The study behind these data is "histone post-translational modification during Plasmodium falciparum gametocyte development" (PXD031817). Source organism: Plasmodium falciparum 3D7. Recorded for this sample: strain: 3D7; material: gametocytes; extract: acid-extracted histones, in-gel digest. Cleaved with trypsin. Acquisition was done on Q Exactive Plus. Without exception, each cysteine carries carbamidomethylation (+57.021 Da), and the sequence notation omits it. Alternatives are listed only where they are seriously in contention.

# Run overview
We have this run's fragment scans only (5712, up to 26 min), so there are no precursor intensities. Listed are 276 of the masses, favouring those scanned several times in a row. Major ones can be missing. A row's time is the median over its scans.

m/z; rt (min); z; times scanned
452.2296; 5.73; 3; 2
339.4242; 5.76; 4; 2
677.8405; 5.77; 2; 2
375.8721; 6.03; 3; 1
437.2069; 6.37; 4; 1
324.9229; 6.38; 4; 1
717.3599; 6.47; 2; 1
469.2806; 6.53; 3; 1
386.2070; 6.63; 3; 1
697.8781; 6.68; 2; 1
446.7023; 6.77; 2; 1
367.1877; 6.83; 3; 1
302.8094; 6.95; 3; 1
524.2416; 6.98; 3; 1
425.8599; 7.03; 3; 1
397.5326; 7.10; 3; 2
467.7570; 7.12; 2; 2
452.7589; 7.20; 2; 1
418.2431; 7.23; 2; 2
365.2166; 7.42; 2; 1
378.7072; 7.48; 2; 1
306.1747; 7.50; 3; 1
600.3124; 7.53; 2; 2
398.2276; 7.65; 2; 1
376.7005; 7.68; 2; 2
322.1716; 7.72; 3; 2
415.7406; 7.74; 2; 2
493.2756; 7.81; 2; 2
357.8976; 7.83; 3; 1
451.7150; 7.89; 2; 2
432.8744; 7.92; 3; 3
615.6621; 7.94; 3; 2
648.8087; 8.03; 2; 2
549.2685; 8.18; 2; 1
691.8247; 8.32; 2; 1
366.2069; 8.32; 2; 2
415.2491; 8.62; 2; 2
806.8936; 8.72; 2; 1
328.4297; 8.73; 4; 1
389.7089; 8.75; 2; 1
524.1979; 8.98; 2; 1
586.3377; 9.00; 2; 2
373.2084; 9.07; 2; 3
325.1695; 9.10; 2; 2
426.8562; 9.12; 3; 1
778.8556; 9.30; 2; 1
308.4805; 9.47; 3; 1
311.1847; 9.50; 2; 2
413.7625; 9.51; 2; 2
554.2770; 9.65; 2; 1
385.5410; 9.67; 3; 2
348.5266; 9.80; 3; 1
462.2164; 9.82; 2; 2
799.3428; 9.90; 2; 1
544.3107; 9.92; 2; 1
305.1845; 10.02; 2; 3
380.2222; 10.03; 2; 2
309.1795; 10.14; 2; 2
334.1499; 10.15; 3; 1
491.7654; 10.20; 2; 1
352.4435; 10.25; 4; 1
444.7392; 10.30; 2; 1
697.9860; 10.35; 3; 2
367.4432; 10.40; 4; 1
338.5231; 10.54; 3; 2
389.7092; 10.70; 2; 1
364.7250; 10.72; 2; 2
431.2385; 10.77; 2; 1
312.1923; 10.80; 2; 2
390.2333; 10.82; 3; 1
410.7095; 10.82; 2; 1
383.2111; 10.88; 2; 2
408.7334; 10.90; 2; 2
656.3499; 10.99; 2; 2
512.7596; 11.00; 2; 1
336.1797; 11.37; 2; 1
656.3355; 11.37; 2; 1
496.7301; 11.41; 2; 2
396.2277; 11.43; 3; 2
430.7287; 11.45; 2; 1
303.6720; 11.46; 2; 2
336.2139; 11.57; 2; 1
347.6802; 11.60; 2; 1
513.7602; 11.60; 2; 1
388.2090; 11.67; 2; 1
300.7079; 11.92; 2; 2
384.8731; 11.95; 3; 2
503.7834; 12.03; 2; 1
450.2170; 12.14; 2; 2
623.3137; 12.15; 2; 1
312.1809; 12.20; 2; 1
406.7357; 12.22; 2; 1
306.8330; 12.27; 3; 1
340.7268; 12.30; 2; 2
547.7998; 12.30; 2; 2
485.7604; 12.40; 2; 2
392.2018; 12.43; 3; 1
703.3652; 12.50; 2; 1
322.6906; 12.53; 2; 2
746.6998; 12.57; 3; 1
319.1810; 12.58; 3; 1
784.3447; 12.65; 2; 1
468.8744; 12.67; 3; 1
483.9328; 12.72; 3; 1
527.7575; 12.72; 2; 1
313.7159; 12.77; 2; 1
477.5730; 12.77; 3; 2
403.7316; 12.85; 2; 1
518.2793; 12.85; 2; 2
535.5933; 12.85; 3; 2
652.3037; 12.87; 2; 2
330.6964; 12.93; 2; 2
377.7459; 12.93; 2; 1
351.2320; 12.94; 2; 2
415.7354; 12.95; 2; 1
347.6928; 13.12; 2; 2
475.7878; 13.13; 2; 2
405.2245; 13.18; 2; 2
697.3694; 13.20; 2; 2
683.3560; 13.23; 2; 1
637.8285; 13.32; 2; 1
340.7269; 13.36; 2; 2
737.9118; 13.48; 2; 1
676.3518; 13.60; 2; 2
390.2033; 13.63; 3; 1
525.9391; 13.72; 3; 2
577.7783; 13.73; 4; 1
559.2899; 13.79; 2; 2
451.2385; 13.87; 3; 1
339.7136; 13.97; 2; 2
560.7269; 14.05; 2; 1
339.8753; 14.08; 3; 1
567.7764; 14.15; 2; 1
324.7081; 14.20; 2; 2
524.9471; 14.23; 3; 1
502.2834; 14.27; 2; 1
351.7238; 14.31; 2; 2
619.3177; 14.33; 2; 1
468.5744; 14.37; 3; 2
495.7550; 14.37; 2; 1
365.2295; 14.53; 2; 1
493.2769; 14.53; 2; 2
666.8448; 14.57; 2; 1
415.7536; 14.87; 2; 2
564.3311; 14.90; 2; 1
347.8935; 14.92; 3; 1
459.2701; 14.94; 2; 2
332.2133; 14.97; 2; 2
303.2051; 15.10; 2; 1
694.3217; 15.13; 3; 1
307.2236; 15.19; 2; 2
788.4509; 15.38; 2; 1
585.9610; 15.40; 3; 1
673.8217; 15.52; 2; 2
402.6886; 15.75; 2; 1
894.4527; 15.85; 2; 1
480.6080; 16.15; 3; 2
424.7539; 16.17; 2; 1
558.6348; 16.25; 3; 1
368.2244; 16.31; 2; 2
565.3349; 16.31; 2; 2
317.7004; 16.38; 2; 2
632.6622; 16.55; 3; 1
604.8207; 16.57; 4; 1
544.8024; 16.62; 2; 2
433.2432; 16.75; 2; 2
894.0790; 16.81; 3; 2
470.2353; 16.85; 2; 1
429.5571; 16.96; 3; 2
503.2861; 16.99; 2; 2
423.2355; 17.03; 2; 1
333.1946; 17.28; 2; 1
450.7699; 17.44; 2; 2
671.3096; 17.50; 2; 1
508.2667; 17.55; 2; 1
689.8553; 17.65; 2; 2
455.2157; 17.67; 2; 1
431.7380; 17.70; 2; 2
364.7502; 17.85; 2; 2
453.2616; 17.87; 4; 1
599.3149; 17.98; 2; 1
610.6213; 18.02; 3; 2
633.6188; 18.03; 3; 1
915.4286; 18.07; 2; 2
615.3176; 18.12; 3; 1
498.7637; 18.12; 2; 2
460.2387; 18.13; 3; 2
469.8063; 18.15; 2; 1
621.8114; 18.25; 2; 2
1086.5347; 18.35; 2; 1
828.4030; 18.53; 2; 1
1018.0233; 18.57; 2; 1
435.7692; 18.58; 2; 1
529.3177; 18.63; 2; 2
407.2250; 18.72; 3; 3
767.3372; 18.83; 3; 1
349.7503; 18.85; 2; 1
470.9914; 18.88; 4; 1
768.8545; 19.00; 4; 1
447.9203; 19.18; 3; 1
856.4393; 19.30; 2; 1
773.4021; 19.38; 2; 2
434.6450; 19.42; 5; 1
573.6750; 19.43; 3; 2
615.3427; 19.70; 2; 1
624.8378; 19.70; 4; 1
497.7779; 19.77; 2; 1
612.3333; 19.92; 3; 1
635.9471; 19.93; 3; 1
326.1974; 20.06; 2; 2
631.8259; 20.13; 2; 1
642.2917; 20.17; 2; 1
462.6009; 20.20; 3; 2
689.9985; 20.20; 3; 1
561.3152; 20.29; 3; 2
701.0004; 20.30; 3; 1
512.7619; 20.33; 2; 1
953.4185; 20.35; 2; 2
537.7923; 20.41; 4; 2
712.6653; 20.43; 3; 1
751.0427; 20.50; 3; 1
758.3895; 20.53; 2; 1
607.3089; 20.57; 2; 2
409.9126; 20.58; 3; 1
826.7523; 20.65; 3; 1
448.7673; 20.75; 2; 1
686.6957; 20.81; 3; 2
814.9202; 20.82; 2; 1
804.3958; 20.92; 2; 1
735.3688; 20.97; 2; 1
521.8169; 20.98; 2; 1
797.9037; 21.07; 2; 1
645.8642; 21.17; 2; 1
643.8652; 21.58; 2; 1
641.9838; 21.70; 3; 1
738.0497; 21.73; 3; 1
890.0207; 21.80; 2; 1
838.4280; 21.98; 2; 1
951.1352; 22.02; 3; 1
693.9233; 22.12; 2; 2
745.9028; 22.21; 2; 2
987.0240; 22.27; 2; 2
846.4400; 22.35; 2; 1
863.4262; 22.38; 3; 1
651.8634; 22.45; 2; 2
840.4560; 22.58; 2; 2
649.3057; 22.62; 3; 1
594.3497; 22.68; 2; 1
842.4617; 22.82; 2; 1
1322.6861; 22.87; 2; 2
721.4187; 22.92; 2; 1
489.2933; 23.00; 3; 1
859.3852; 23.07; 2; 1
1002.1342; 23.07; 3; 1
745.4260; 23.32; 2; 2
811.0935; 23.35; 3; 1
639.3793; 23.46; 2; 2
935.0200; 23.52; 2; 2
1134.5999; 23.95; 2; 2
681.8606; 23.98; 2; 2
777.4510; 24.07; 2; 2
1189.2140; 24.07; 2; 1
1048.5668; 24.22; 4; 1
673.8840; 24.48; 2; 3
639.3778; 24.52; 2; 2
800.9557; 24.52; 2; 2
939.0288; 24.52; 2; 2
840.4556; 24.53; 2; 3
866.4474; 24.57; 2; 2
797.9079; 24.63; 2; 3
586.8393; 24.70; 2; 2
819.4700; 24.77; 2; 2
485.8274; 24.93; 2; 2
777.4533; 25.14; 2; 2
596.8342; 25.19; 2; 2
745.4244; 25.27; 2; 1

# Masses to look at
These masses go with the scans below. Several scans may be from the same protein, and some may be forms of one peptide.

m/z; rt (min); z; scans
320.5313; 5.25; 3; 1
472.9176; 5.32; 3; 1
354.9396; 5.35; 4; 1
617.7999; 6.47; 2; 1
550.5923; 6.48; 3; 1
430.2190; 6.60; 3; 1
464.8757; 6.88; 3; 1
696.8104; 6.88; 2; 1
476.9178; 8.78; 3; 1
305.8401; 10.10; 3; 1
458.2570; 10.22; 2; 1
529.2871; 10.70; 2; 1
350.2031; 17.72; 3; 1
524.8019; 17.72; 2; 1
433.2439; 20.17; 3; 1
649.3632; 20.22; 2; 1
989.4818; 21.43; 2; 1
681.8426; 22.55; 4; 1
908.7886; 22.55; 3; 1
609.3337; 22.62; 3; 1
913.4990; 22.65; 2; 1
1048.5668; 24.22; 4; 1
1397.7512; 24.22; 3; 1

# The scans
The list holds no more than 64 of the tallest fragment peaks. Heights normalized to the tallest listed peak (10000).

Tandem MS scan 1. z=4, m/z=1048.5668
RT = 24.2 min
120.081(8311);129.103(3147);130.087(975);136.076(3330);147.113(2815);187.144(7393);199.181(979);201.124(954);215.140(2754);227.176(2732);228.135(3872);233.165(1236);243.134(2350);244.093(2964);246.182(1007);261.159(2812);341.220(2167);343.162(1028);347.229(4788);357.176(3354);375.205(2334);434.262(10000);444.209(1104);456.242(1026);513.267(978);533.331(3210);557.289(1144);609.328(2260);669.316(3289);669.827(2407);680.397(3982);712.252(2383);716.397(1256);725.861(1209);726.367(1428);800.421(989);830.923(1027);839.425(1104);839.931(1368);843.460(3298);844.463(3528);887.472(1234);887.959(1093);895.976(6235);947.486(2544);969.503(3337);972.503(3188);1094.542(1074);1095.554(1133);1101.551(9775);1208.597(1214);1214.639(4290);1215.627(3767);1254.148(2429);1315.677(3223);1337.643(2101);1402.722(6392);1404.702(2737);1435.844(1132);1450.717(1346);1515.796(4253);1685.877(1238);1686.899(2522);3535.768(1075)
What it could be:
* TIDNLDKFFNELLNLFLIENVGILSTLEEYFVSTVK 99%
Assigned peaks:
- Imm-F, 120.081
- y1-H2O, 129.103
- y1-NH3, 130.087
- Imm-Y, 136.076
- y1, 147.113
- a2, 187.144
- int. LL-CO, 199.181
- int. LS, 201.124
- b2, 215.140
- int. LL, 227.176
- int. NL, 228.135
- int. LF-CO, 233.165
- int. EL, 243.134
- int. NE, 244.093
- y2, 246.182
- int. LF, 261.159
- int. LLN, 341.220
- int. IDN, 343.162
- y3, 347.229
- int. NEL, 357.176
- int. NLF, 375.205
- y4, 434.262
- b4, 444.209
- int. IDNL, 456.242
- y5, 533.331
- b5, 557.289
- b11 2+, 669.316
- y6, 680.397
- b12 2+, 725.861
- b12 2+ M+1, 726.367
- b7, 800.421
- b14-NH3 2+, 830.923
- b14 2+, 839.425
- b14 2+ M+1, 839.931
- y7, 843.460
- y7 M+1, 844.463
- b15-NH3 2+, 887.472
- b15 2+, 895.976
- b8, 947.486
- b16 2+, 969.503
- y8, 972.503
- b9, 1094.542
- b9 M+1, 1095.554
- y9, 1101.551
- b10, 1208.597
- y10, 1214.639
- y11, 1315.677
- b11, 1337.643
- y12, 1402.722
- b12, 1450.717
- y13, 1515.796
- y15, 1685.877

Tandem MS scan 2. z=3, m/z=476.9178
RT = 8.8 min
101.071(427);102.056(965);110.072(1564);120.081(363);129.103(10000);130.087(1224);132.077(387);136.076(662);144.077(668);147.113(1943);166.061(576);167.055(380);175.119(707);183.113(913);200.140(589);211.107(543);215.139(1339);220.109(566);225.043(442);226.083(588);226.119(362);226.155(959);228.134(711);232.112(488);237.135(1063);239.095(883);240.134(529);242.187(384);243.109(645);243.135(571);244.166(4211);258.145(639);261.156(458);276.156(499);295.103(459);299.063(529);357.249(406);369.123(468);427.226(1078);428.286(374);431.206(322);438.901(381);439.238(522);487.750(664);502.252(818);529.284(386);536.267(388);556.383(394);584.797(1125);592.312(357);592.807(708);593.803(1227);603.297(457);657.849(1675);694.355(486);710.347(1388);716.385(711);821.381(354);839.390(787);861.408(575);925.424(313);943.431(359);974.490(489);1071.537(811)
What it could be:
* LNQVLNDNKENK 90%
Assigned peaks:
- Imm-Q, 101.071
- Imm-E, 102.056
- y1-H2O, 129.103
- y1-NH3, 130.087
- y1, 147.113
- a2, 200.140
- b2-NH3, 211.107
- b2, 228.134
- y2, 261.156
- y7 2+, 431.206
- y8 2+, 487.750
- b10 2+, 584.797
- y10-H2O 2+, 592.312
- y7, 861.408
- y8, 974.490

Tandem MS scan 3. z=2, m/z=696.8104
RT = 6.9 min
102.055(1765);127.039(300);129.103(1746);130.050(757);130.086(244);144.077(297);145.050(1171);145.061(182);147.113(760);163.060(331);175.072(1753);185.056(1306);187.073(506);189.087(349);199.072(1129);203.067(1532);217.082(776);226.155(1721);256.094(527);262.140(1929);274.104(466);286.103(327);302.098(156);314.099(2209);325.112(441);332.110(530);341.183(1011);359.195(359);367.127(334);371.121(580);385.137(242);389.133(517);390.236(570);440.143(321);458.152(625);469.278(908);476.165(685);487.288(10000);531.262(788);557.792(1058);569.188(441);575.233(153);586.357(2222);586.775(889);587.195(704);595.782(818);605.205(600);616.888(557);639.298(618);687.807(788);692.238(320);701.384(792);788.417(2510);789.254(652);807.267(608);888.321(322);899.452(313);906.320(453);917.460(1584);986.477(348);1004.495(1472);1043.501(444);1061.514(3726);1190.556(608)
What it could be:
* DSEGSESDVPKDK 99%
Assigned peaks:
- Imm-E, 102.055
- y1-H2O, 129.103
- y1-NH3, 130.086
- int. GS, 145.061
- y1, 147.113
- a2, 175.072
- b2-H2O, 185.056
- int. EG, 187.073
- int. SE-CO, 189.087
- int. SE-H2O, 199.072
- b2, 203.067
- int. SE, 217.082
- int. PK, 226.155
- int. SEG-H2O, 256.094
- y2, 262.140
- int. SEG, 274.104
- b3-H2O, 314.099
- b3, 332.110
- int. PKD, 341.183
- b4-H2O, 371.121
- b4, 389.133
- y3, 390.236
- b5-H2O, 458.152
- y4-H2O, 469.278
- b5, 476.165
- y4, 487.288
- y10 2+, 531.262
- y5, 586.357
- y11-H2O 2+, 586.775
- b6-H2O, 587.195
- y11 2+, 595.782
- b6, 605.205
- y12 2+, 639.298
- precursor-H2O 2+, 687.807
- b7, 692.238
- y6, 701.384
- y7, 788.417
- b8-H2O, 789.254
- b8, 807.267
- b9-H2O, 888.321
- y8-H2O, 899.452
- y8, 917.460
- y9-H2O, 986.477
- y9, 1004.495
- y10-H2O, 1043.501
- y10, 1061.514
- y11, 1190.556

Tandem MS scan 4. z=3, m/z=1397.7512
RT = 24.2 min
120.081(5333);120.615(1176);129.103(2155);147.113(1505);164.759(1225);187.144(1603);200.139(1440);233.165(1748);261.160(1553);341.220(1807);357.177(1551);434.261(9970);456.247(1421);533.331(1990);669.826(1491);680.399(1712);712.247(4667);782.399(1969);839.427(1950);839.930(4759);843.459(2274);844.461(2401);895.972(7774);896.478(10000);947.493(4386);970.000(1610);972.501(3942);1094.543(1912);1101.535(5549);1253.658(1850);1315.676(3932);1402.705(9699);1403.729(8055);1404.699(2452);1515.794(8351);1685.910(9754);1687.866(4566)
Same neutral mass as scan 1, at another charge and at about the same time. Recurring here: scan 1's y6, y7, y8, y9, y11, y12, y13 and y15.
What it could be:
* TIDNLDKFFNELLNLFLIENVGILSTLEEYFVSTVK 90%
Assigned peaks:
- Imm-F, 120.081
- y1-H2O, 129.103
- y1, 147.113
- a2, 187.144
- int. LF-CO, 233.165
- int. LF, 261.160
- int. LLN, 341.220
- int. NEL, 357.177
- y4, 434.261
- int. IDNL, 456.247
- y5, 533.331
- y6, 680.399
- b13 2+, 782.399
- b14 2+, 839.427
- y7, 843.459
- y7 M+1, 844.461
- b15 2+, 895.972
- b15 2+ M+1, 896.478
- b8, 947.493
- y8, 972.501
- b9, 1094.543
- y9, 1101.535
- b21 2+, 1253.658
- y11, 1315.676
- y12, 1402.705
- y13, 1515.794
- y15, 1685.910
- y29-NH3 2+, 1687.866

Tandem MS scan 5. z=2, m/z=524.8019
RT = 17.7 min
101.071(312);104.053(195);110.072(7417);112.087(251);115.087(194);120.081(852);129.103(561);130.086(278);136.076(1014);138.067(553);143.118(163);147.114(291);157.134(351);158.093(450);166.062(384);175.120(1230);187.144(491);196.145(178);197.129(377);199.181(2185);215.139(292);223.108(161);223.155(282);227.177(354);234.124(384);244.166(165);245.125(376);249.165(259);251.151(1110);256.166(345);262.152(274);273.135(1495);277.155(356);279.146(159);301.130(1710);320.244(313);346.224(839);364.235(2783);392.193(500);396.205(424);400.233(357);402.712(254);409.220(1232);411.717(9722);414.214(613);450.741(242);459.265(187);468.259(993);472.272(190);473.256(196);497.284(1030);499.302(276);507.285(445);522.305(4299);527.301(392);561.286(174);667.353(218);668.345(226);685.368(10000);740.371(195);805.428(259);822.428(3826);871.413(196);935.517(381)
What it could be:
* LLHYIFSR 99%
Assigned peaks:
- Imm-H, 110.072
- Imm-R-NH3, 112.087
- Imm-F, 120.081
- Imm-Y, 136.076
- y1-NH3, 158.093
- y1, 175.120
- a2, 199.181
- int. LH-CO, 223.155
- b2, 227.177
- y2-NH3, 245.125
- int. LH, 251.151
- y2, 262.152
- int. HY-CO, 273.135
- int. YI, 277.155
- int. HY, 301.130
- b3-H2O, 346.224
- b3, 364.235
- y3-NH3, 392.193
- y6-H2O 2+, 402.712
- y3, 409.220
- y6 2+, 411.717
- int. LHY, 414.214
- y7 2+, 468.259
- a4, 499.302
- y4, 522.305
- b4, 527.301
- int. HYIF, 561.286
- y5-H2O, 667.353
- y5-NH3, 668.345
- y5, 685.368
- y6, 822.428
- y7, 935.517

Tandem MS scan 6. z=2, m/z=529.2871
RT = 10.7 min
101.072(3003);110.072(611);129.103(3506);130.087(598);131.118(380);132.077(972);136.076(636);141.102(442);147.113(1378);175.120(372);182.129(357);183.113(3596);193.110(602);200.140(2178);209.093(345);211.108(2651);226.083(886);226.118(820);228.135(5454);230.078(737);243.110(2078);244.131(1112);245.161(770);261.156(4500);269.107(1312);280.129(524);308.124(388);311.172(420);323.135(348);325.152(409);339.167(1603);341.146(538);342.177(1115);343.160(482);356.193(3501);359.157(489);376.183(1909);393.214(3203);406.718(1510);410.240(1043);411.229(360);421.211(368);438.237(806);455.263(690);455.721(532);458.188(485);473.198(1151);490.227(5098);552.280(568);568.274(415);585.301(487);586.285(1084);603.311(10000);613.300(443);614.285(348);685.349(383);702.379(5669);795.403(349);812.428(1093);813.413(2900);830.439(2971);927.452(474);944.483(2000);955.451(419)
Relative to scan 2, the neutral mass is about 371.17 Da lighter. The peaks in common include that scan's b2, y1 and y2. Moved by the same mass: scan 2's y7 to 490.227 (y4 here), y8 to 603.311 (y5 here).
What it could be:
* LNQVLNDNK 99%
Assigned peaks:
- Imm-Q, 101.072
- y1-H2O, 129.103
- y1-NH3, 130.087
- y1, 147.113
- a2, 200.140
- b2-NH3, 211.108
- b2, 228.135
- int. ND, 230.078
- int. NQ, 243.110
- y2-NH3, 244.131
- y2, 261.156
- b3-NH3, 339.167
- int. NQV, 342.177
- int. LND, 343.160
- b3, 356.193
- y3-NH3, 359.157
- y3, 376.183
- y7-H2O 2+, 406.718
- b4-NH3, 438.237
- b4, 455.263
- y4-NH3, 473.198
- y4, 490.227
- y5-H2O, 585.301
- y5-NH3, 586.285
- y5, 603.311
- y6-NH3, 685.349
- y6, 702.379
- y7-H2O, 812.428
- y7-NH3, 813.413
- y7, 830.439
- y8-NH3, 927.452
- y8, 944.483

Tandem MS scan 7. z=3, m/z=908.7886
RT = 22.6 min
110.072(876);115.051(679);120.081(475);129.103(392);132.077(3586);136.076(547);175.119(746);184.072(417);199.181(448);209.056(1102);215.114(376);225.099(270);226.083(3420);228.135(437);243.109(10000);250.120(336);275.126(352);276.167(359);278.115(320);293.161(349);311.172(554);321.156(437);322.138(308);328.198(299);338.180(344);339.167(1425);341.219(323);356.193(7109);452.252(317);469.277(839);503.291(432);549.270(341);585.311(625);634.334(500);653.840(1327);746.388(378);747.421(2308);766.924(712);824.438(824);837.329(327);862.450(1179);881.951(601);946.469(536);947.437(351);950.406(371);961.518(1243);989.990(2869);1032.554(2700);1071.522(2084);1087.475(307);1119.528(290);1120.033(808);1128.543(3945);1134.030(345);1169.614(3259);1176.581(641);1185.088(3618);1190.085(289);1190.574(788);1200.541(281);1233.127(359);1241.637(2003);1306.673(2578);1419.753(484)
What it could be:
* NQLLNYSEDDLIHHAVDIMNITR 99%
Assigned peaks:
- Imm-H, 110.072
- Imm-Y, 136.076
- y1, 175.119
- a2, 215.114
- b2-H2O, 225.099
- b2-NH3, 226.083
- int. LN, 228.135
- b2, 243.109
- int. NY-CO, 250.120
- int. HH, 275.126
- y2, 276.167
- int. NY, 278.115
- a3, 328.198
- b3-H2O, 338.180
- b3-NH3, 339.167
- int. LLN, 341.219
- b3, 356.193
- b4-NH3, 452.252
- b4, 469.277
- y4, 503.291
- y10 2+, 585.311
- y5, 634.334
- y11 2+, 653.840
- b6, 746.388
- y6, 747.421
- y13 2+, 766.924
- y14 2+, 824.438
- y7, 862.450
- y15 2+, 881.951
- y16 2+, 946.469
- y8, 961.518
- y17 2+, 989.990
- y9, 1032.554
- y18 2+, 1071.522
- y19-H2O 2+, 1119.528
- y19-NH3 2+, 1120.033
- y19 2+, 1128.543
- y10, 1169.614
- y20-NH3 2+, 1176.581
- y20 2+, 1185.088
- y21 2+, 1241.637
- y11, 1306.673
- y12, 1419.753

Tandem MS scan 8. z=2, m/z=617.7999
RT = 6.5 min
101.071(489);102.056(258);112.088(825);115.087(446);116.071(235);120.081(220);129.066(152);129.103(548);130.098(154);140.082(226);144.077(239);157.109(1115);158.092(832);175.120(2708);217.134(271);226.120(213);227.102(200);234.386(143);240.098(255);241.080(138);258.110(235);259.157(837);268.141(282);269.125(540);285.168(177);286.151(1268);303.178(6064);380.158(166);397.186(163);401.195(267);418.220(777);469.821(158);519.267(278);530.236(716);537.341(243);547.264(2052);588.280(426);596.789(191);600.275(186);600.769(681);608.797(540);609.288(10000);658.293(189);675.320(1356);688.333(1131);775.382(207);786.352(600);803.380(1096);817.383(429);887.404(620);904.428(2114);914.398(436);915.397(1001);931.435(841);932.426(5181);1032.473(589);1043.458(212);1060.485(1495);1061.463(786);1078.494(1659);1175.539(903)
What it could be:
* RFNEQQEQR 99%
Assigned peaks:
- Imm-Q, 101.071
- Imm-E, 102.056
- Imm-R-NH3, 112.088
- Imm-F, 120.081
- y1-H2O, 157.109
- y1-NH3, 158.092
- y1, 175.120
- int. EQ-H2O, 240.098
- int. EQ, 258.110
- y2-H2O, 285.168
- y2-NH3, 286.151
- y2, 303.178
- b3-NH3, 401.195
- b3, 418.220
- a4, 519.267
- b4-NH3, 530.236
- b4, 547.264
- precursor-H2O 2+, 608.797
- precursor-NH3 2+, 609.288
- b5-NH3, 658.293
- b5, 675.320
- y5, 688.333
- a6, 775.382
- b6-NH3, 786.352
- b6, 803.380
- y6, 817.383
- a7, 904.428
- b7-NH3, 915.397
- y7, 931.435
- b7, 932.426
- b8-NH3, 1043.458
- b8, 1060.485
- y8-NH3, 1061.463
- y8, 1078.494

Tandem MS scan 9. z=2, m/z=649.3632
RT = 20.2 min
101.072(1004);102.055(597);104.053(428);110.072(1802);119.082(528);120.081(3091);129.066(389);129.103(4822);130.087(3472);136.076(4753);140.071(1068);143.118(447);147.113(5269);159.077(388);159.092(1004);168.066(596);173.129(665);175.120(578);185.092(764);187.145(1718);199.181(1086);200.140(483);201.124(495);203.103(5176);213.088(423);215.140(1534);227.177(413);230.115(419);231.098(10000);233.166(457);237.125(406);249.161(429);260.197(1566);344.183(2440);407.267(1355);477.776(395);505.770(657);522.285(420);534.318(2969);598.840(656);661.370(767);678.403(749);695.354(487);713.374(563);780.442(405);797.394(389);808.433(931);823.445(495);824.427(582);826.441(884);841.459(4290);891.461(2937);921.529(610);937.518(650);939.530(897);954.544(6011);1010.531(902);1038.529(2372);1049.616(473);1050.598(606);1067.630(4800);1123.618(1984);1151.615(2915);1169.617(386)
What it could be:
* TEIIYRDFLK 99%
Assigned peaks:
- Imm-E, 102.055
- Imm-F, 120.081
- y1-H2O, 129.103
- y1-NH3, 130.087
- Imm-Y, 136.076
- y1, 147.113
- int. II-CO, 199.181
- a2, 203.103
- b2-H2O, 213.088
- int. II, 227.177
- b2, 231.098
- y2, 260.197
- b3, 344.183
- y3, 407.267
- y7 2+, 477.776
- y8 2+, 534.318
- y9 2+, 598.840
- y5-NH3, 661.370
- y5, 678.403
- y6-H2O, 823.445
- y6-NH3, 824.427
- y6, 841.459
- b7, 891.461
- y7-NH3, 937.518
- y7, 954.544
- a8, 1010.531
- b8, 1038.529
- y8-H2O, 1049.616
- y8-NH3, 1050.598
- y8, 1067.630
- a9, 1123.618
- b9, 1151.615

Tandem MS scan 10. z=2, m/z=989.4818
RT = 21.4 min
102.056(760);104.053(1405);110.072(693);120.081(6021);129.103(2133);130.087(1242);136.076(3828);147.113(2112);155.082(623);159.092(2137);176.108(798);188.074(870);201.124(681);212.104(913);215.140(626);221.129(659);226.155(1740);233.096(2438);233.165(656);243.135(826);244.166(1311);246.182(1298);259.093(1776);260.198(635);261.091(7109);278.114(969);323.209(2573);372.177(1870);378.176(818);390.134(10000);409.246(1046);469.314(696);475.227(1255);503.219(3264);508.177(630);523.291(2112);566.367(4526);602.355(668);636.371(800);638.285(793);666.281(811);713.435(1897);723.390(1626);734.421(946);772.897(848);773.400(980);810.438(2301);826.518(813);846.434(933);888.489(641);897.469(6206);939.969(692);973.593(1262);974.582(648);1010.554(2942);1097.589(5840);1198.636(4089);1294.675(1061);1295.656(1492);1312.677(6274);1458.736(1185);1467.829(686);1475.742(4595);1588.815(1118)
What it could be:
* MEELYNTSISSSLNYVK 99%
Assigned peaks:
- Imm-E, 102.056
- Imm-M, 104.053
- y1-H2O, 129.103
- y1-NH3, 130.087
- Imm-Y, 136.076
- y1, 147.113
- int. SI, 201.124
- int. EL-CO, 215.140
- a2, 233.096
- int. EL, 243.135
- y2, 246.182
- int. EE, 259.093
- b2, 261.091
- int. YN, 278.114
- int. EEL, 372.177
- b3, 390.134
- y3, 409.246
- a4, 475.227
- b4, 503.219
- y4, 523.291
- y5, 636.371
- a5, 638.285
- b5, 666.281
- y7, 810.438
- y8, 897.469
- y9, 1010.554
- y10, 1097.589
- y11, 1198.636
- y12-H2O, 1294.675
- y12-NH3, 1295.656
- y12, 1312.677
- y13, 1475.742
- y14, 1588.815

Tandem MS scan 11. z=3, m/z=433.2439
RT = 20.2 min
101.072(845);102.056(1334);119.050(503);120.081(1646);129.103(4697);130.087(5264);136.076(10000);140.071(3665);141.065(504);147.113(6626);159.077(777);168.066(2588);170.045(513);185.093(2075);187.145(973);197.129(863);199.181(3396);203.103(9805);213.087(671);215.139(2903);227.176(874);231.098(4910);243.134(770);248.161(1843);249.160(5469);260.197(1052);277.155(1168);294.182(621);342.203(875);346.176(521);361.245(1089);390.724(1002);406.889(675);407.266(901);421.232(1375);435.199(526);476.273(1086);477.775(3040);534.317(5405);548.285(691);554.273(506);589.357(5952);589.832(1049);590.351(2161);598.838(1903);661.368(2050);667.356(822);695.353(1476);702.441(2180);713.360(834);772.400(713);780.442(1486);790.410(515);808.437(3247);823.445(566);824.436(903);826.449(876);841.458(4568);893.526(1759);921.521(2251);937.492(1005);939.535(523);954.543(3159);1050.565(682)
The same neutral mass as scan 9, in a different charge state and at about the same time. Recurring here: scan 9's y1, y2, y3, y6, y7, y7 2+, y8 2+ and y9 2+.
What it could be:
* TEIIYRDFLK 99%
Assigned peaks:
- Imm-E, 102.056
- Imm-F, 120.081
- y1-H2O, 129.103
- y1-NH3, 130.087
- Imm-Y, 136.076
- y1, 147.113
- int. II-CO, 199.181
- a2, 203.103
- b2-H2O, 213.087
- int. EI-CO, 215.139
- int. II, 227.176
- b2, 231.098
- int. EI, 243.134
- int. IY-CO, 249.160
- y2, 260.197
- int. IY, 277.155
- y3, 407.266
- y6 2+, 421.232
- int. YRD, 435.199
- y7 2+, 477.775
- y8 2+, 534.317
- int. IYRD, 548.285
- y9-H2O 2+, 589.832
- y9 2+, 598.838
- y5-NH3, 661.368
- y6-H2O, 823.445
- y6-NH3, 824.436
- y6, 841.458
- y7, 954.543

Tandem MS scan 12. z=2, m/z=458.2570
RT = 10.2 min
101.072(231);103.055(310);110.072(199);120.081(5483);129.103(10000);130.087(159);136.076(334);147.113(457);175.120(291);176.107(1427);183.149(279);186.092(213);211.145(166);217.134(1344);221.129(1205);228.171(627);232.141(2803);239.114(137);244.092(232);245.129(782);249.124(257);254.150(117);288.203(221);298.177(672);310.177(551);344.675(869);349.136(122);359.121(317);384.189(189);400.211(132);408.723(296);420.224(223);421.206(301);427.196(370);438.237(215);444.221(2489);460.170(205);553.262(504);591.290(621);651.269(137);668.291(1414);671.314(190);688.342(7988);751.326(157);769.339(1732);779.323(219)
What it could be:
* VKPFPDGR 99%
Assigned peaks:
- Imm-F, 120.081
- y1, 175.120
- b2-NH3, 211.145
- int. PF-CO, 217.134
- b2, 228.171
- y2, 232.141
- int. PF, 245.129
- y6 2+, 344.675
- y7-NH3 2+, 400.211
- y7 2+, 408.723
- y4-NH3, 427.196
- y4, 444.221
- y5, 591.290
- y6-NH3, 671.314
- y6, 688.342

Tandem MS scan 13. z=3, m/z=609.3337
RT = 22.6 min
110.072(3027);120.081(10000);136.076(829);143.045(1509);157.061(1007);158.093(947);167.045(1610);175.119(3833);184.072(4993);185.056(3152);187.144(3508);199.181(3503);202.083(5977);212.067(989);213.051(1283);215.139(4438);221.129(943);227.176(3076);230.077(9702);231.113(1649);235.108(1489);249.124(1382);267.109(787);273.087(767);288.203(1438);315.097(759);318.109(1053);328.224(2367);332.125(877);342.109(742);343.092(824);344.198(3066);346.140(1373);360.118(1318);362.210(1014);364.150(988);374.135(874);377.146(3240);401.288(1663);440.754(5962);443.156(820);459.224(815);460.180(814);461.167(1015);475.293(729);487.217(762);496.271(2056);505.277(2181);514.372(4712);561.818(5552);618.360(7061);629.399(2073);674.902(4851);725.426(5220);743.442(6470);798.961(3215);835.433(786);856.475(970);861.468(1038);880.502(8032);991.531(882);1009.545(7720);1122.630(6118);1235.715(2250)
What it could be:
* NDFTLLLEHNDLLLR 99%
Assigned peaks:
- Imm-H, 110.072
- Imm-F, 120.081
- y1-NH3, 158.093
- y1, 175.119
- int. TL-CO, 187.144
- int. LL-CO, 199.181
- a2, 202.083
- b2-H2O, 212.067
- b2-NH3, 213.051
- int. TL, 215.139
- int. FT-CO, 221.129
- int. LL, 227.176
- b2, 230.077
- int. FT-H2O, 231.113
- int. FT, 249.124
- int. EH, 267.109
- y2, 288.203
- int. TLL, 328.224
- int. FTL-H2O, 344.198
- int. DFT-H2O, 346.140
- b3-NH3, 360.118
- int. FTL, 362.210
- int. DFT, 364.150
- b3, 377.146
- y3, 401.288
- y7 2+, 440.754
- b4-H2O, 460.180
- b4-NH3, 461.167
- int. FTLL, 475.293
- y8-H2O 2+, 496.271
- y8 2+, 505.277
- y4, 514.372
- y9 2+, 561.818
- y10 2+, 618.360
- y5, 629.399
- y11 2+, 674.902
- y12 2+, 725.426
- y6, 743.442
- y13 2+, 798.961
- y14 2+, 856.475
- y7, 880.502
- y8-H2O, 991.531
- y8, 1009.545
- y9, 1122.630
- y10, 1235.715

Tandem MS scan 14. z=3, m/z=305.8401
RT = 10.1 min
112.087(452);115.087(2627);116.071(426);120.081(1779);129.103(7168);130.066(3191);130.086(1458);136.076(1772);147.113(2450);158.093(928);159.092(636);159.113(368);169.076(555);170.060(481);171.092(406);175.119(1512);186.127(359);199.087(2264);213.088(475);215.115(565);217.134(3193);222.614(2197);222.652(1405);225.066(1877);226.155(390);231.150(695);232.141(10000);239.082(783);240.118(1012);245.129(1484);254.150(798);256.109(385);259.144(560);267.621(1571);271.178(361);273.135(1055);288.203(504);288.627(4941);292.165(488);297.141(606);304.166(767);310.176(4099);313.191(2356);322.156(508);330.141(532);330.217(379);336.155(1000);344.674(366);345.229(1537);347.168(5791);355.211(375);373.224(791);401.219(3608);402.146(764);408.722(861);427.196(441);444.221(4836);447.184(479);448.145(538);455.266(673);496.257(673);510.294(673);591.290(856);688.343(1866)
The same neutral mass as scan 12, in a different charge state and at about the same time. Recurring here: that scan's y1, y2, y4, y5, y6, y6 2+ and y7 2+.
What it could be:
* VKPFPDGR 99%
Assigned peaks:
- Imm-R-NH3, 112.087
- Imm-F, 120.081
- y1-NH3, 158.093
- y1, 175.119
- y2-NH3, 215.115
- y4 2+, 222.614
- y2, 232.141
- y3-NH3, 330.141
- y6 2+, 344.674
- y3, 347.168
- int. KPF, 373.224
- y7 2+, 408.722
- y4-NH3, 427.196
- y4, 444.221
- b4-NH3, 455.266
- y5, 591.290
- y6, 688.343

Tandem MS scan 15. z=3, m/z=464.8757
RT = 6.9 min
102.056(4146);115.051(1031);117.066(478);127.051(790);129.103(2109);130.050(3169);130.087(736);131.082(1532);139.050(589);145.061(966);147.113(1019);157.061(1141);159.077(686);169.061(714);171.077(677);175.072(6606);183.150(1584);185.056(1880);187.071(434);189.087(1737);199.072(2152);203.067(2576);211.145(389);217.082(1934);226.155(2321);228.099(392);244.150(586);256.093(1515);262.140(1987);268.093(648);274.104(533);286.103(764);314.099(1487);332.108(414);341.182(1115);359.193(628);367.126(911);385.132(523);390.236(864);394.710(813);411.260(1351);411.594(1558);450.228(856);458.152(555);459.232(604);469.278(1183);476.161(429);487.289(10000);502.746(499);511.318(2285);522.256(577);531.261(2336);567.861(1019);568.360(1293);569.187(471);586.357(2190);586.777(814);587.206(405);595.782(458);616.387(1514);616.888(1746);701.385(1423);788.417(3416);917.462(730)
Same neutral mass as scan 3, in a different charge state and at about the same time. Recurring here: scan 3's y3, y4, y5, y6, y7, y8, y10 2+ and y11 2+.
What it could be:
* DSEGSESDVPKDK 99%
Assigned peaks:
- Imm-E, 102.056
- int. GS-CO, 117.066
- int. GS-H2O, 127.051
- y1-H2O, 129.103
- y1-NH3, 130.087
- int. GS, 145.061
- y1, 147.113
- int. EG-CO, 159.077
- int. EG-H2O, 169.061
- a2, 175.072
- b2-H2O, 185.056
- int. EG, 187.071
- int. SE-CO, 189.087
- int. SE-H2O, 199.072
- b2, 203.067
- int. SE, 217.082
- int. PK, 226.155
- y4 2+, 244.150
- int. SEG-H2O, 256.093
- y2, 262.140
- int. SEG, 274.104
- b3-H2O, 314.099
- b3, 332.108
- int. PKD, 341.182
- y3, 390.236
- y7 2+, 394.710
- y8-H2O 2+, 450.228
- b5-H2O, 458.152
- y8 2+, 459.232
- y4-H2O, 469.278
- b5, 476.161
- y4, 487.289
- y9 2+, 502.746
- y10-H2O 2+, 522.256
- y10 2+, 531.261
- y5, 586.357
- y11-H2O 2+, 586.777
- y11 2+, 595.782
- y6, 701.385
- y7, 788.417
- y8, 917.462

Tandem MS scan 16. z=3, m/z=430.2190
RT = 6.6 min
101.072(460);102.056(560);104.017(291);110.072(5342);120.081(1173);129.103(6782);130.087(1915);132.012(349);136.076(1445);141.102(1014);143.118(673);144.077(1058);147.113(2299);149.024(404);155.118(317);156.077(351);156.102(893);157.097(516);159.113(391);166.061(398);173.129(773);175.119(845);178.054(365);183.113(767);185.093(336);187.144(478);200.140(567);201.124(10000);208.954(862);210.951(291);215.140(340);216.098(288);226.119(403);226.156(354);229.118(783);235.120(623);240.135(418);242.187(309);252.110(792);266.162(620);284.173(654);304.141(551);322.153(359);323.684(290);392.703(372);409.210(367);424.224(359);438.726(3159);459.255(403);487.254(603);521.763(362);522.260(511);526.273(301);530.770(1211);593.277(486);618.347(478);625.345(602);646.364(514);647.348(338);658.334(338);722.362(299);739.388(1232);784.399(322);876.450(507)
What it could be:
* DISPHNVNQHK 99%
Assigned peaks:
- Imm-Q, 101.072
- Imm-H, 110.072
- y1-H2O, 129.103
- y1-NH3, 130.087
- y1, 147.113
- int. SP-CO, 157.097
- int. SP, 185.093
- a2, 201.124
- b2, 229.118
- int. PH, 235.120
- int. HN, 252.110
- y2-H2O, 266.162
- y2, 284.173
- int. SPH-H2O, 304.141
- int. SPH, 322.153
- y7 2+, 438.726
- y8 2+, 487.254
- y9-H2O 2+, 521.763
- y9-NH3 2+, 522.260
- y4, 526.273
- y9 2+, 530.770
- y5, 625.345
- y6-NH3, 722.362
- y6, 739.388
- y7, 876.450

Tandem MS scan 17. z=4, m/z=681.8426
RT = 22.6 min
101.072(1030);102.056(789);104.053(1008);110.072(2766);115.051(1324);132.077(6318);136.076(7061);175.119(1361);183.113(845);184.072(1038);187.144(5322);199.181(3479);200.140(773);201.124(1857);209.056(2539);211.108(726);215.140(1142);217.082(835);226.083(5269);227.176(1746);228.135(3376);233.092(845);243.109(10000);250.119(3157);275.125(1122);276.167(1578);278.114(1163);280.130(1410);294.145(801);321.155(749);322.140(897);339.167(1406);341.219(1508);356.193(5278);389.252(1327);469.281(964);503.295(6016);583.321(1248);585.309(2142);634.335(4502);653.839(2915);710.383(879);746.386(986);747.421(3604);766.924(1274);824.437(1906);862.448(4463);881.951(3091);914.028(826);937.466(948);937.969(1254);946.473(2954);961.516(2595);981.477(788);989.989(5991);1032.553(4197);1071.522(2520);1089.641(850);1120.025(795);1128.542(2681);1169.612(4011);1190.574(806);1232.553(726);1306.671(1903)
Same neutral mass as scan 7, in a different charge state and at about the same time. Shared peaks include that scan's y11 2+, y13 2+, y14 2+, y15 2+, y16 2+, y17 2+, y18 2+ and y19 2+.
What it could be:
* NQLLNYSEDDLIHHAVDIMNITR 99%
Assigned peaks:
- Imm-Q, 101.072
- Imm-E, 102.056
- Imm-M, 104.053
- Imm-H, 110.072
- Imm-Y, 136.076
- y1, 175.119
- int. IT-CO, 187.144
- int. LL-CO, 199.181
- int. LN-CO, 200.140
- int. IT, 215.140
- int. SE, 217.082
- b2-NH3, 226.083
- int. LL, 227.176
- int. LN, 228.135
- b2, 243.109
- int. NY-CO, 250.119
- int. HH, 275.125
- y2, 276.167
- int. NY, 278.114
- b3-NH3, 339.167
- int. LLN, 341.219
- b3, 356.193
- y3, 389.252
- b4, 469.281
- y4, 503.295
- b5, 583.321
- y10 2+, 585.309
- y5, 634.335
- y11 2+, 653.839
- y12 2+, 710.383
- b6, 746.386
- y6, 747.421
- y13 2+, 766.924
- y14 2+, 824.437
- y7, 862.448
- y15 2+, 881.951
- y16-H2O 2+, 937.466
- y16-H2O 2+ M+1, 937.969
- y16 2+, 946.473
- y8, 961.516
- y17-NH3 2+, 981.477
- y17 2+, 989.989
- y9, 1032.553
- y18 2+, 1071.522
- y19-NH3 2+, 1120.025
- y19 2+, 1128.542
- y10, 1169.612
- y11, 1306.671

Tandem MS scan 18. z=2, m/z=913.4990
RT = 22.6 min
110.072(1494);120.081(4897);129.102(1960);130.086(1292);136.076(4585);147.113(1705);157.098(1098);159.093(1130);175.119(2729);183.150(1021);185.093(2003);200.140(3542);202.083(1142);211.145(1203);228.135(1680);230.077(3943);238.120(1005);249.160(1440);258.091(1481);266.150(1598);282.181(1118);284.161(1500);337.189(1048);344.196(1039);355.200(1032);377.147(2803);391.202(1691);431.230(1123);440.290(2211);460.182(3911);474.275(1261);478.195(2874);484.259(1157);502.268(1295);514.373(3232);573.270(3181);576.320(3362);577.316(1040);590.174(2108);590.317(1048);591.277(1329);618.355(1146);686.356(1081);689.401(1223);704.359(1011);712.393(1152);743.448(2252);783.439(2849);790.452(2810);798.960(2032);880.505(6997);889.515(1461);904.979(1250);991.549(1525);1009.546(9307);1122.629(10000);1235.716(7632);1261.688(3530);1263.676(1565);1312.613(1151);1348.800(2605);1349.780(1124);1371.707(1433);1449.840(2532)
The same neutral mass as scan 13, at another charge and at about the same time. Recurring here: scan 13's y4, y6, y7, y8, y9, y10, y10 2+ and y13 2+.
What it could be:
* NDFTLLLEHNDLLLR 99%
Assigned peaks:
- Imm-H, 110.072
- Imm-F, 120.081
- y1, 175.119
- a2, 202.083
- b2, 230.077
- b3, 377.147
- b4-H2O, 460.182
- b4, 478.195
- y4, 514.373
- b5-H2O, 573.270
- b5, 591.277
- y10 2+, 618.355
- b6-H2O, 686.356
- b6, 704.359
- y6, 743.448
- y13-NH3 2+, 790.452
- y13 2+, 798.960
- y7, 880.505
- precursor-NH3 2+, 904.979
- y8, 1009.546
- y9, 1122.629
- y10, 1235.716
- b11, 1312.613
- y11, 1348.800
- y12, 1449.840

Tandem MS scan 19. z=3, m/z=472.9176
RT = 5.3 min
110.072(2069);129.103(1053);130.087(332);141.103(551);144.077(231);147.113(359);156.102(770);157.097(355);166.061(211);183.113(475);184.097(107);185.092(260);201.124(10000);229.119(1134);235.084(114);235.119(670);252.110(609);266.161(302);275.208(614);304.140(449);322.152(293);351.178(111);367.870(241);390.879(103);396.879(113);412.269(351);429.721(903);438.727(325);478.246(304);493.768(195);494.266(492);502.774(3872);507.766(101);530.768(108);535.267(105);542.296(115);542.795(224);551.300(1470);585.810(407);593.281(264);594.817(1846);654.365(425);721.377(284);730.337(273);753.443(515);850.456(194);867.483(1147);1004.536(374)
Compared with scan 16, the neutral mass is about 128.10 Da heavier. The peaks in common include scan 16's b2 and y1. Shifted by that mass: that scan's y2 to 412.269 (y3 here), y4 to 654.365 (y5 here), y5 to 753.443 (y6 here), y6 to 867.483 (y7 here), y7 to 1004.536 (y8 here).
What it could be:
* DISPHNVNQHKK 99%
Assigned peaks:
- Imm-H, 110.072
- y1-H2O, 129.103
- y1-NH3, 130.087
- y1, 147.113
- int. SP-CO, 157.097
- int. SP, 185.092
- a2, 201.124
- b2, 229.119
- int. PH, 235.119
- int. HN, 252.110
- int. HK, 266.161
- y2, 275.208
- int. SPH-H2O, 304.140
- int. SPH, 322.152
- int. HNV, 351.178
- y9 3+, 367.870
- y10 3+, 396.879
- y3, 412.269
- y8 2+, 502.774
- y9 2+, 551.300
- y10-H2O 2+, 585.810
- y10 2+, 594.817
- y5, 654.365
- y6, 753.443
- y7-NH3, 850.456
- y7, 867.483
- y8, 1004.536

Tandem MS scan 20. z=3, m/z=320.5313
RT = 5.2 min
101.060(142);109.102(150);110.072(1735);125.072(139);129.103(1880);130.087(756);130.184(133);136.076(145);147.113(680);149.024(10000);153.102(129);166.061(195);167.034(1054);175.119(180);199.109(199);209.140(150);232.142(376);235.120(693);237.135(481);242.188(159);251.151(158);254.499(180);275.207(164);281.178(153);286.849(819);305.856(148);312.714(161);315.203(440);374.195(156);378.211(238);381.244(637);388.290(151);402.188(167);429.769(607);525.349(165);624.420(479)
What it could be:
* TPHVHLKK 99%
Assigned peaks:
- Imm-H, 110.072
- y1-H2O, 129.103
- y1-NH3, 130.087
- y1, 147.113
- b2, 199.109
- y6 3+, 254.499
- y2, 275.207
- y7 3+, 286.849
- y5 2+, 312.714
- int. HVH, 374.195
- y6 2+, 381.244
- y3, 388.290
- y7 2+, 429.769
- y4, 525.349
- y5, 624.420

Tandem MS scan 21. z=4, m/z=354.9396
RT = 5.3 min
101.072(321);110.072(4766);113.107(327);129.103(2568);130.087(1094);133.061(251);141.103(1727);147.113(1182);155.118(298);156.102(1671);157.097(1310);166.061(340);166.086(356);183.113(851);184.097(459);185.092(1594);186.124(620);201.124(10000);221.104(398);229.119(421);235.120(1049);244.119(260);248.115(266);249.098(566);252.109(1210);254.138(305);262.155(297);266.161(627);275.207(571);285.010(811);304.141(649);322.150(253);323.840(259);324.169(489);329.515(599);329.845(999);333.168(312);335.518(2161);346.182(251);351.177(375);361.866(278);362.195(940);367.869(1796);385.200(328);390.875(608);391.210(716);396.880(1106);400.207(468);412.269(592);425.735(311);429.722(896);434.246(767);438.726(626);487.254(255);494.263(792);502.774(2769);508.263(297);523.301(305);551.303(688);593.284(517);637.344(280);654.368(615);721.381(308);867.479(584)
Same neutral mass as scan 19, in a different charge state and at about the same time. Shared peaks include scan 19's y2, y3, y5, y7, y8 2+, y9 2+, y9 3+ and y10 3+.
What it could be:
* DISPHNVNQHKK 99%
Assigned peaks:
- Imm-Q, 101.072
- Imm-H, 110.072
- y1-H2O, 129.103
- y1-NH3, 130.087
- y1, 147.113
- int. SP-CO, 157.097
- int. SP, 185.092
- a2, 201.124
- b2, 229.119
- int. PH, 235.120
- int. HN, 252.109
- y4-NH3 2+, 262.155
- int. HK, 266.161
- y2, 275.207
- int. SPH-H2O, 304.141
- int. SPH, 322.150
- y8 3+, 335.518
- int. HNV, 351.177
- y9 3+, 367.869
- y10 3+, 396.880
- y3, 412.269
- y7-NH3 2+, 425.735
- y7 2+, 434.246
- y8-NH3 2+, 494.263
- y8 2+, 502.774
- int. NQHK, 508.263
- y4-NH3, 523.301
- y9 2+, 551.303
- y5-NH3, 637.344
- y5, 654.368
- y7, 867.479

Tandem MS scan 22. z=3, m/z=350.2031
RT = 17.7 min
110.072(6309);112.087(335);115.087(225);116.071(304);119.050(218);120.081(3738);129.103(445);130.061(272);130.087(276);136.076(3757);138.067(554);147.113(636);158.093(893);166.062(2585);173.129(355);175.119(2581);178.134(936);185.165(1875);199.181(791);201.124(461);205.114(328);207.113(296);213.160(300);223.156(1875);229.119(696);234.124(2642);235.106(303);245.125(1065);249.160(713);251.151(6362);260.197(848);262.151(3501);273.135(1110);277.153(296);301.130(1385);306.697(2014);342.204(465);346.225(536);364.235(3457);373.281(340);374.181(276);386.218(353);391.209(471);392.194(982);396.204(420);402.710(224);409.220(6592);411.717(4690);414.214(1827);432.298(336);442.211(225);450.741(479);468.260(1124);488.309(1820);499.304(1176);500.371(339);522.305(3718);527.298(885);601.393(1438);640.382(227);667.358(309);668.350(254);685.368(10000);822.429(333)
Same neutral mass as scan 5, at another charge and at about the same time. The peaks in common include that scan's y1, y2, y3, y4, y5, y6, y6 2+ and y7 2+.
What it could be:
* LLHYIFSR 99%
Assigned peaks:
- Imm-H, 110.072
- Imm-R-NH3, 112.087
- Imm-F, 120.081
- Imm-Y, 136.076
- y1-NH3, 158.093
- y1, 175.119
- a2, 199.181
- y3 2+, 205.114
- int. FS-CO, 207.113
- int. LH-CO, 223.156
- int. FS, 235.106
- y2-NH3, 245.125
- int. YI-CO, 249.160
- int. LH, 251.151
- y2, 262.151
- int. HY-CO, 273.135
- int. YI, 277.153
- int. HY, 301.130
- b3-H2O, 346.225
- b3, 364.235
- y3-H2O, 391.209
- y3-NH3, 392.194
- y6-H2O 2+, 402.710
- y3, 409.220
- y6 2+, 411.717
- int. LHY, 414.214
- y7 2+, 468.260
- a4, 499.304
- y4, 522.305
- b4, 527.298
- b5, 640.382
- y5-H2O, 667.358
- y5, 685.368
- y6, 822.429

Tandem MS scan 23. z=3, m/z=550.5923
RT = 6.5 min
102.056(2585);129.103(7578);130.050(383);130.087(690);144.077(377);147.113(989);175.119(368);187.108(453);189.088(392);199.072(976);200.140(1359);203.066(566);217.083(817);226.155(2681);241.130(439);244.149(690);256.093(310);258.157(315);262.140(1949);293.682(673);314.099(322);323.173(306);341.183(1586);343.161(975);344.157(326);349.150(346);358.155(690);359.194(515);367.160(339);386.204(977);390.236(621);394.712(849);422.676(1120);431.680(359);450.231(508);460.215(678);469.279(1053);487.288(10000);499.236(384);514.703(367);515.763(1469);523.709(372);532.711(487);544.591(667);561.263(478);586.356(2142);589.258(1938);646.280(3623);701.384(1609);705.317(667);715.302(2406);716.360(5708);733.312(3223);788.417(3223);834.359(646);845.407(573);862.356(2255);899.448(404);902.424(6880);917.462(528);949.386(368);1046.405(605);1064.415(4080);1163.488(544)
Against scan 3, this peptide measures about 257.15 Da heavier. Recurring here: scan 3's y1, y2, y3, y4, y5, y6, y7 and y8. Shifted by that mass: scan 3's b2 to 460.215 (b4 here), b3 to 589.258 (b5 here), b4 to 646.280 (b6 here), b5 to 733.312 (b7 here), b6 to 862.356 (b8 here).
What it could be:
* TRDSEGSESDVPKDK 99%
Assigned peaks:
- Imm-E, 102.056
- y1-H2O, 129.103
- y1-NH3, 130.087
- y1, 147.113
- y3-NH3 2+, 187.108
- int. SE-CO, 189.088
- int. SE-H2O, 199.072
- int. DS, 203.066
- int. SE, 217.083
- int. PK, 226.155
- b2-NH3, 241.130
- y4 2+, 244.149
- b2, 258.157
- y2, 262.140
- y5 2+, 293.682
- int. PKD, 341.183
- b7-H2O 2+, 358.155
- b7 2+, 367.160
- y3, 390.236
- y7 2+, 394.712
- b8-H2O 2+, 422.676
- b8 2+, 431.680
- y8-H2O 2+, 450.231
- b4, 460.215
- y4-H2O, 469.279
- y4, 487.288
- b10-H2O 2+, 523.709
- b10 2+, 532.711
- precursor-H2O 3+, 544.591
- a5, 561.263
- y5, 586.356
- b5, 589.258
- b6, 646.280
- y6, 701.384
- a7, 705.317
- b7-H2O, 715.302
- b7, 733.312
- y7, 788.417
- a8, 834.359
- b8, 862.356
- y8-H2O, 899.448
- y8, 917.462
- b9, 949.386
- b10-H2O, 1046.405
- b10, 1064.415
- b11, 1163.488
Probably co-isolated: AKGEPEESVR [z=2] - y1 175.119, b2 200.140, b4 386.204, y6 716.360, y7 845.407, y8 902.424

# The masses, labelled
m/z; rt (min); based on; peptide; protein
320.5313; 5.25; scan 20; TPHVHLKK; Osmiophilic body protein G377 (Q8I4T3)
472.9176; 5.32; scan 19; DISPHNVNQHKK; Osmiophilic body protein G377 (Q8I4T3)
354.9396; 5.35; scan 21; DISPHNVNQHKK; Osmiophilic body protein G377 (Q8I4T3)
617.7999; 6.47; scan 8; RFNEQQEQR; Osmiophilic body protein G377 (Q8I4T3)
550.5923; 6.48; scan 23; TRDSEGSESDVPKDK; Osmiophilic body protein G377 (Q8I4T3)
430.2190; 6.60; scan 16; DISPHNVNQHK; Osmiophilic body protein G377 (Q8I4T3)
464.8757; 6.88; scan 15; DSEGSESDVPKDK; Osmiophilic body protein G377 (Q8I4T3)
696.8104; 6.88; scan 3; DSEGSESDVPKDK; Osmiophilic body protein G377 (Q8I4T3)
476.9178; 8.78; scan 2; LNQVLNDNKENK; Osmiophilic body protein G377 (Q8I4T3)
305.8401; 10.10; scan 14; VKPFPDGR; Osmiophilic body protein G377 (Q8I4T3)
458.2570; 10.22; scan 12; VKPFPDGR; Osmiophilic body protein G377 (Q8I4T3)
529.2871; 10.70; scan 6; LNQVLNDNK; Osmiophilic body protein G377 (Q8I4T3)
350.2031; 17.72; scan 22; LLHYIFSR; Osmiophilic body protein G377 (Q8I4T3)
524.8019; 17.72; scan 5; LLHYIFSR; Osmiophilic body protein G377 (Q8I4T3)
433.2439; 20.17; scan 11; TEIIYRDFLK; Osmiophilic body protein G377 (Q8I4T3)
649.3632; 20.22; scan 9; TEIIYRDFLK; Osmiophilic body protein G377 (Q8I4T3)
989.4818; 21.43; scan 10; MEELYNTSISSSLNYVK; Osmiophilic body protein G377 (Q8I4T3)
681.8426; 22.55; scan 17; NQLLNYSEDDLIHHAVDIMNITR; Osmiophilic body protein G377 (Q8I4T3)
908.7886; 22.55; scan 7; NQLLNYSEDDLIHHAVDIMNITR; Osmiophilic body protein G377 (Q8I4T3)
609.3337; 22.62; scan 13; NDFTLLLEHNDLLLR; Osmiophilic body protein G377 (Q8I4T3)
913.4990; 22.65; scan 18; NDFTLLLEHNDLLLR; Osmiophilic body protein G377 (Q8I4T3)
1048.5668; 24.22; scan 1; TIDNLDKFFNELLNLFLIENVGILSTLEEYFVSTVK; Osmiophilic body protein G377 (Q8I4T3)
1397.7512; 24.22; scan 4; TIDNLDKFFNELLNLFLIENVGILSTLEEYFVSTVK; Osmiophilic body protein G377 (Q8I4T3)

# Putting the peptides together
- Scans 1, 2, 3, 4, 5, 6, 7, 8, 9, 10, 11, 12, 13, 14, 15, 16, 17, 18, 19, 20, 21, 22 and 23: 15 peptides of Osmiophilic body protein G377 (PF3D7_1250100, Q8I4T3). These scans cover residues 386-416, 449-473, 480-487, 540-587, 834-845, 994-1002, 1059-1081 and 1099-1115 of its 3119 residues.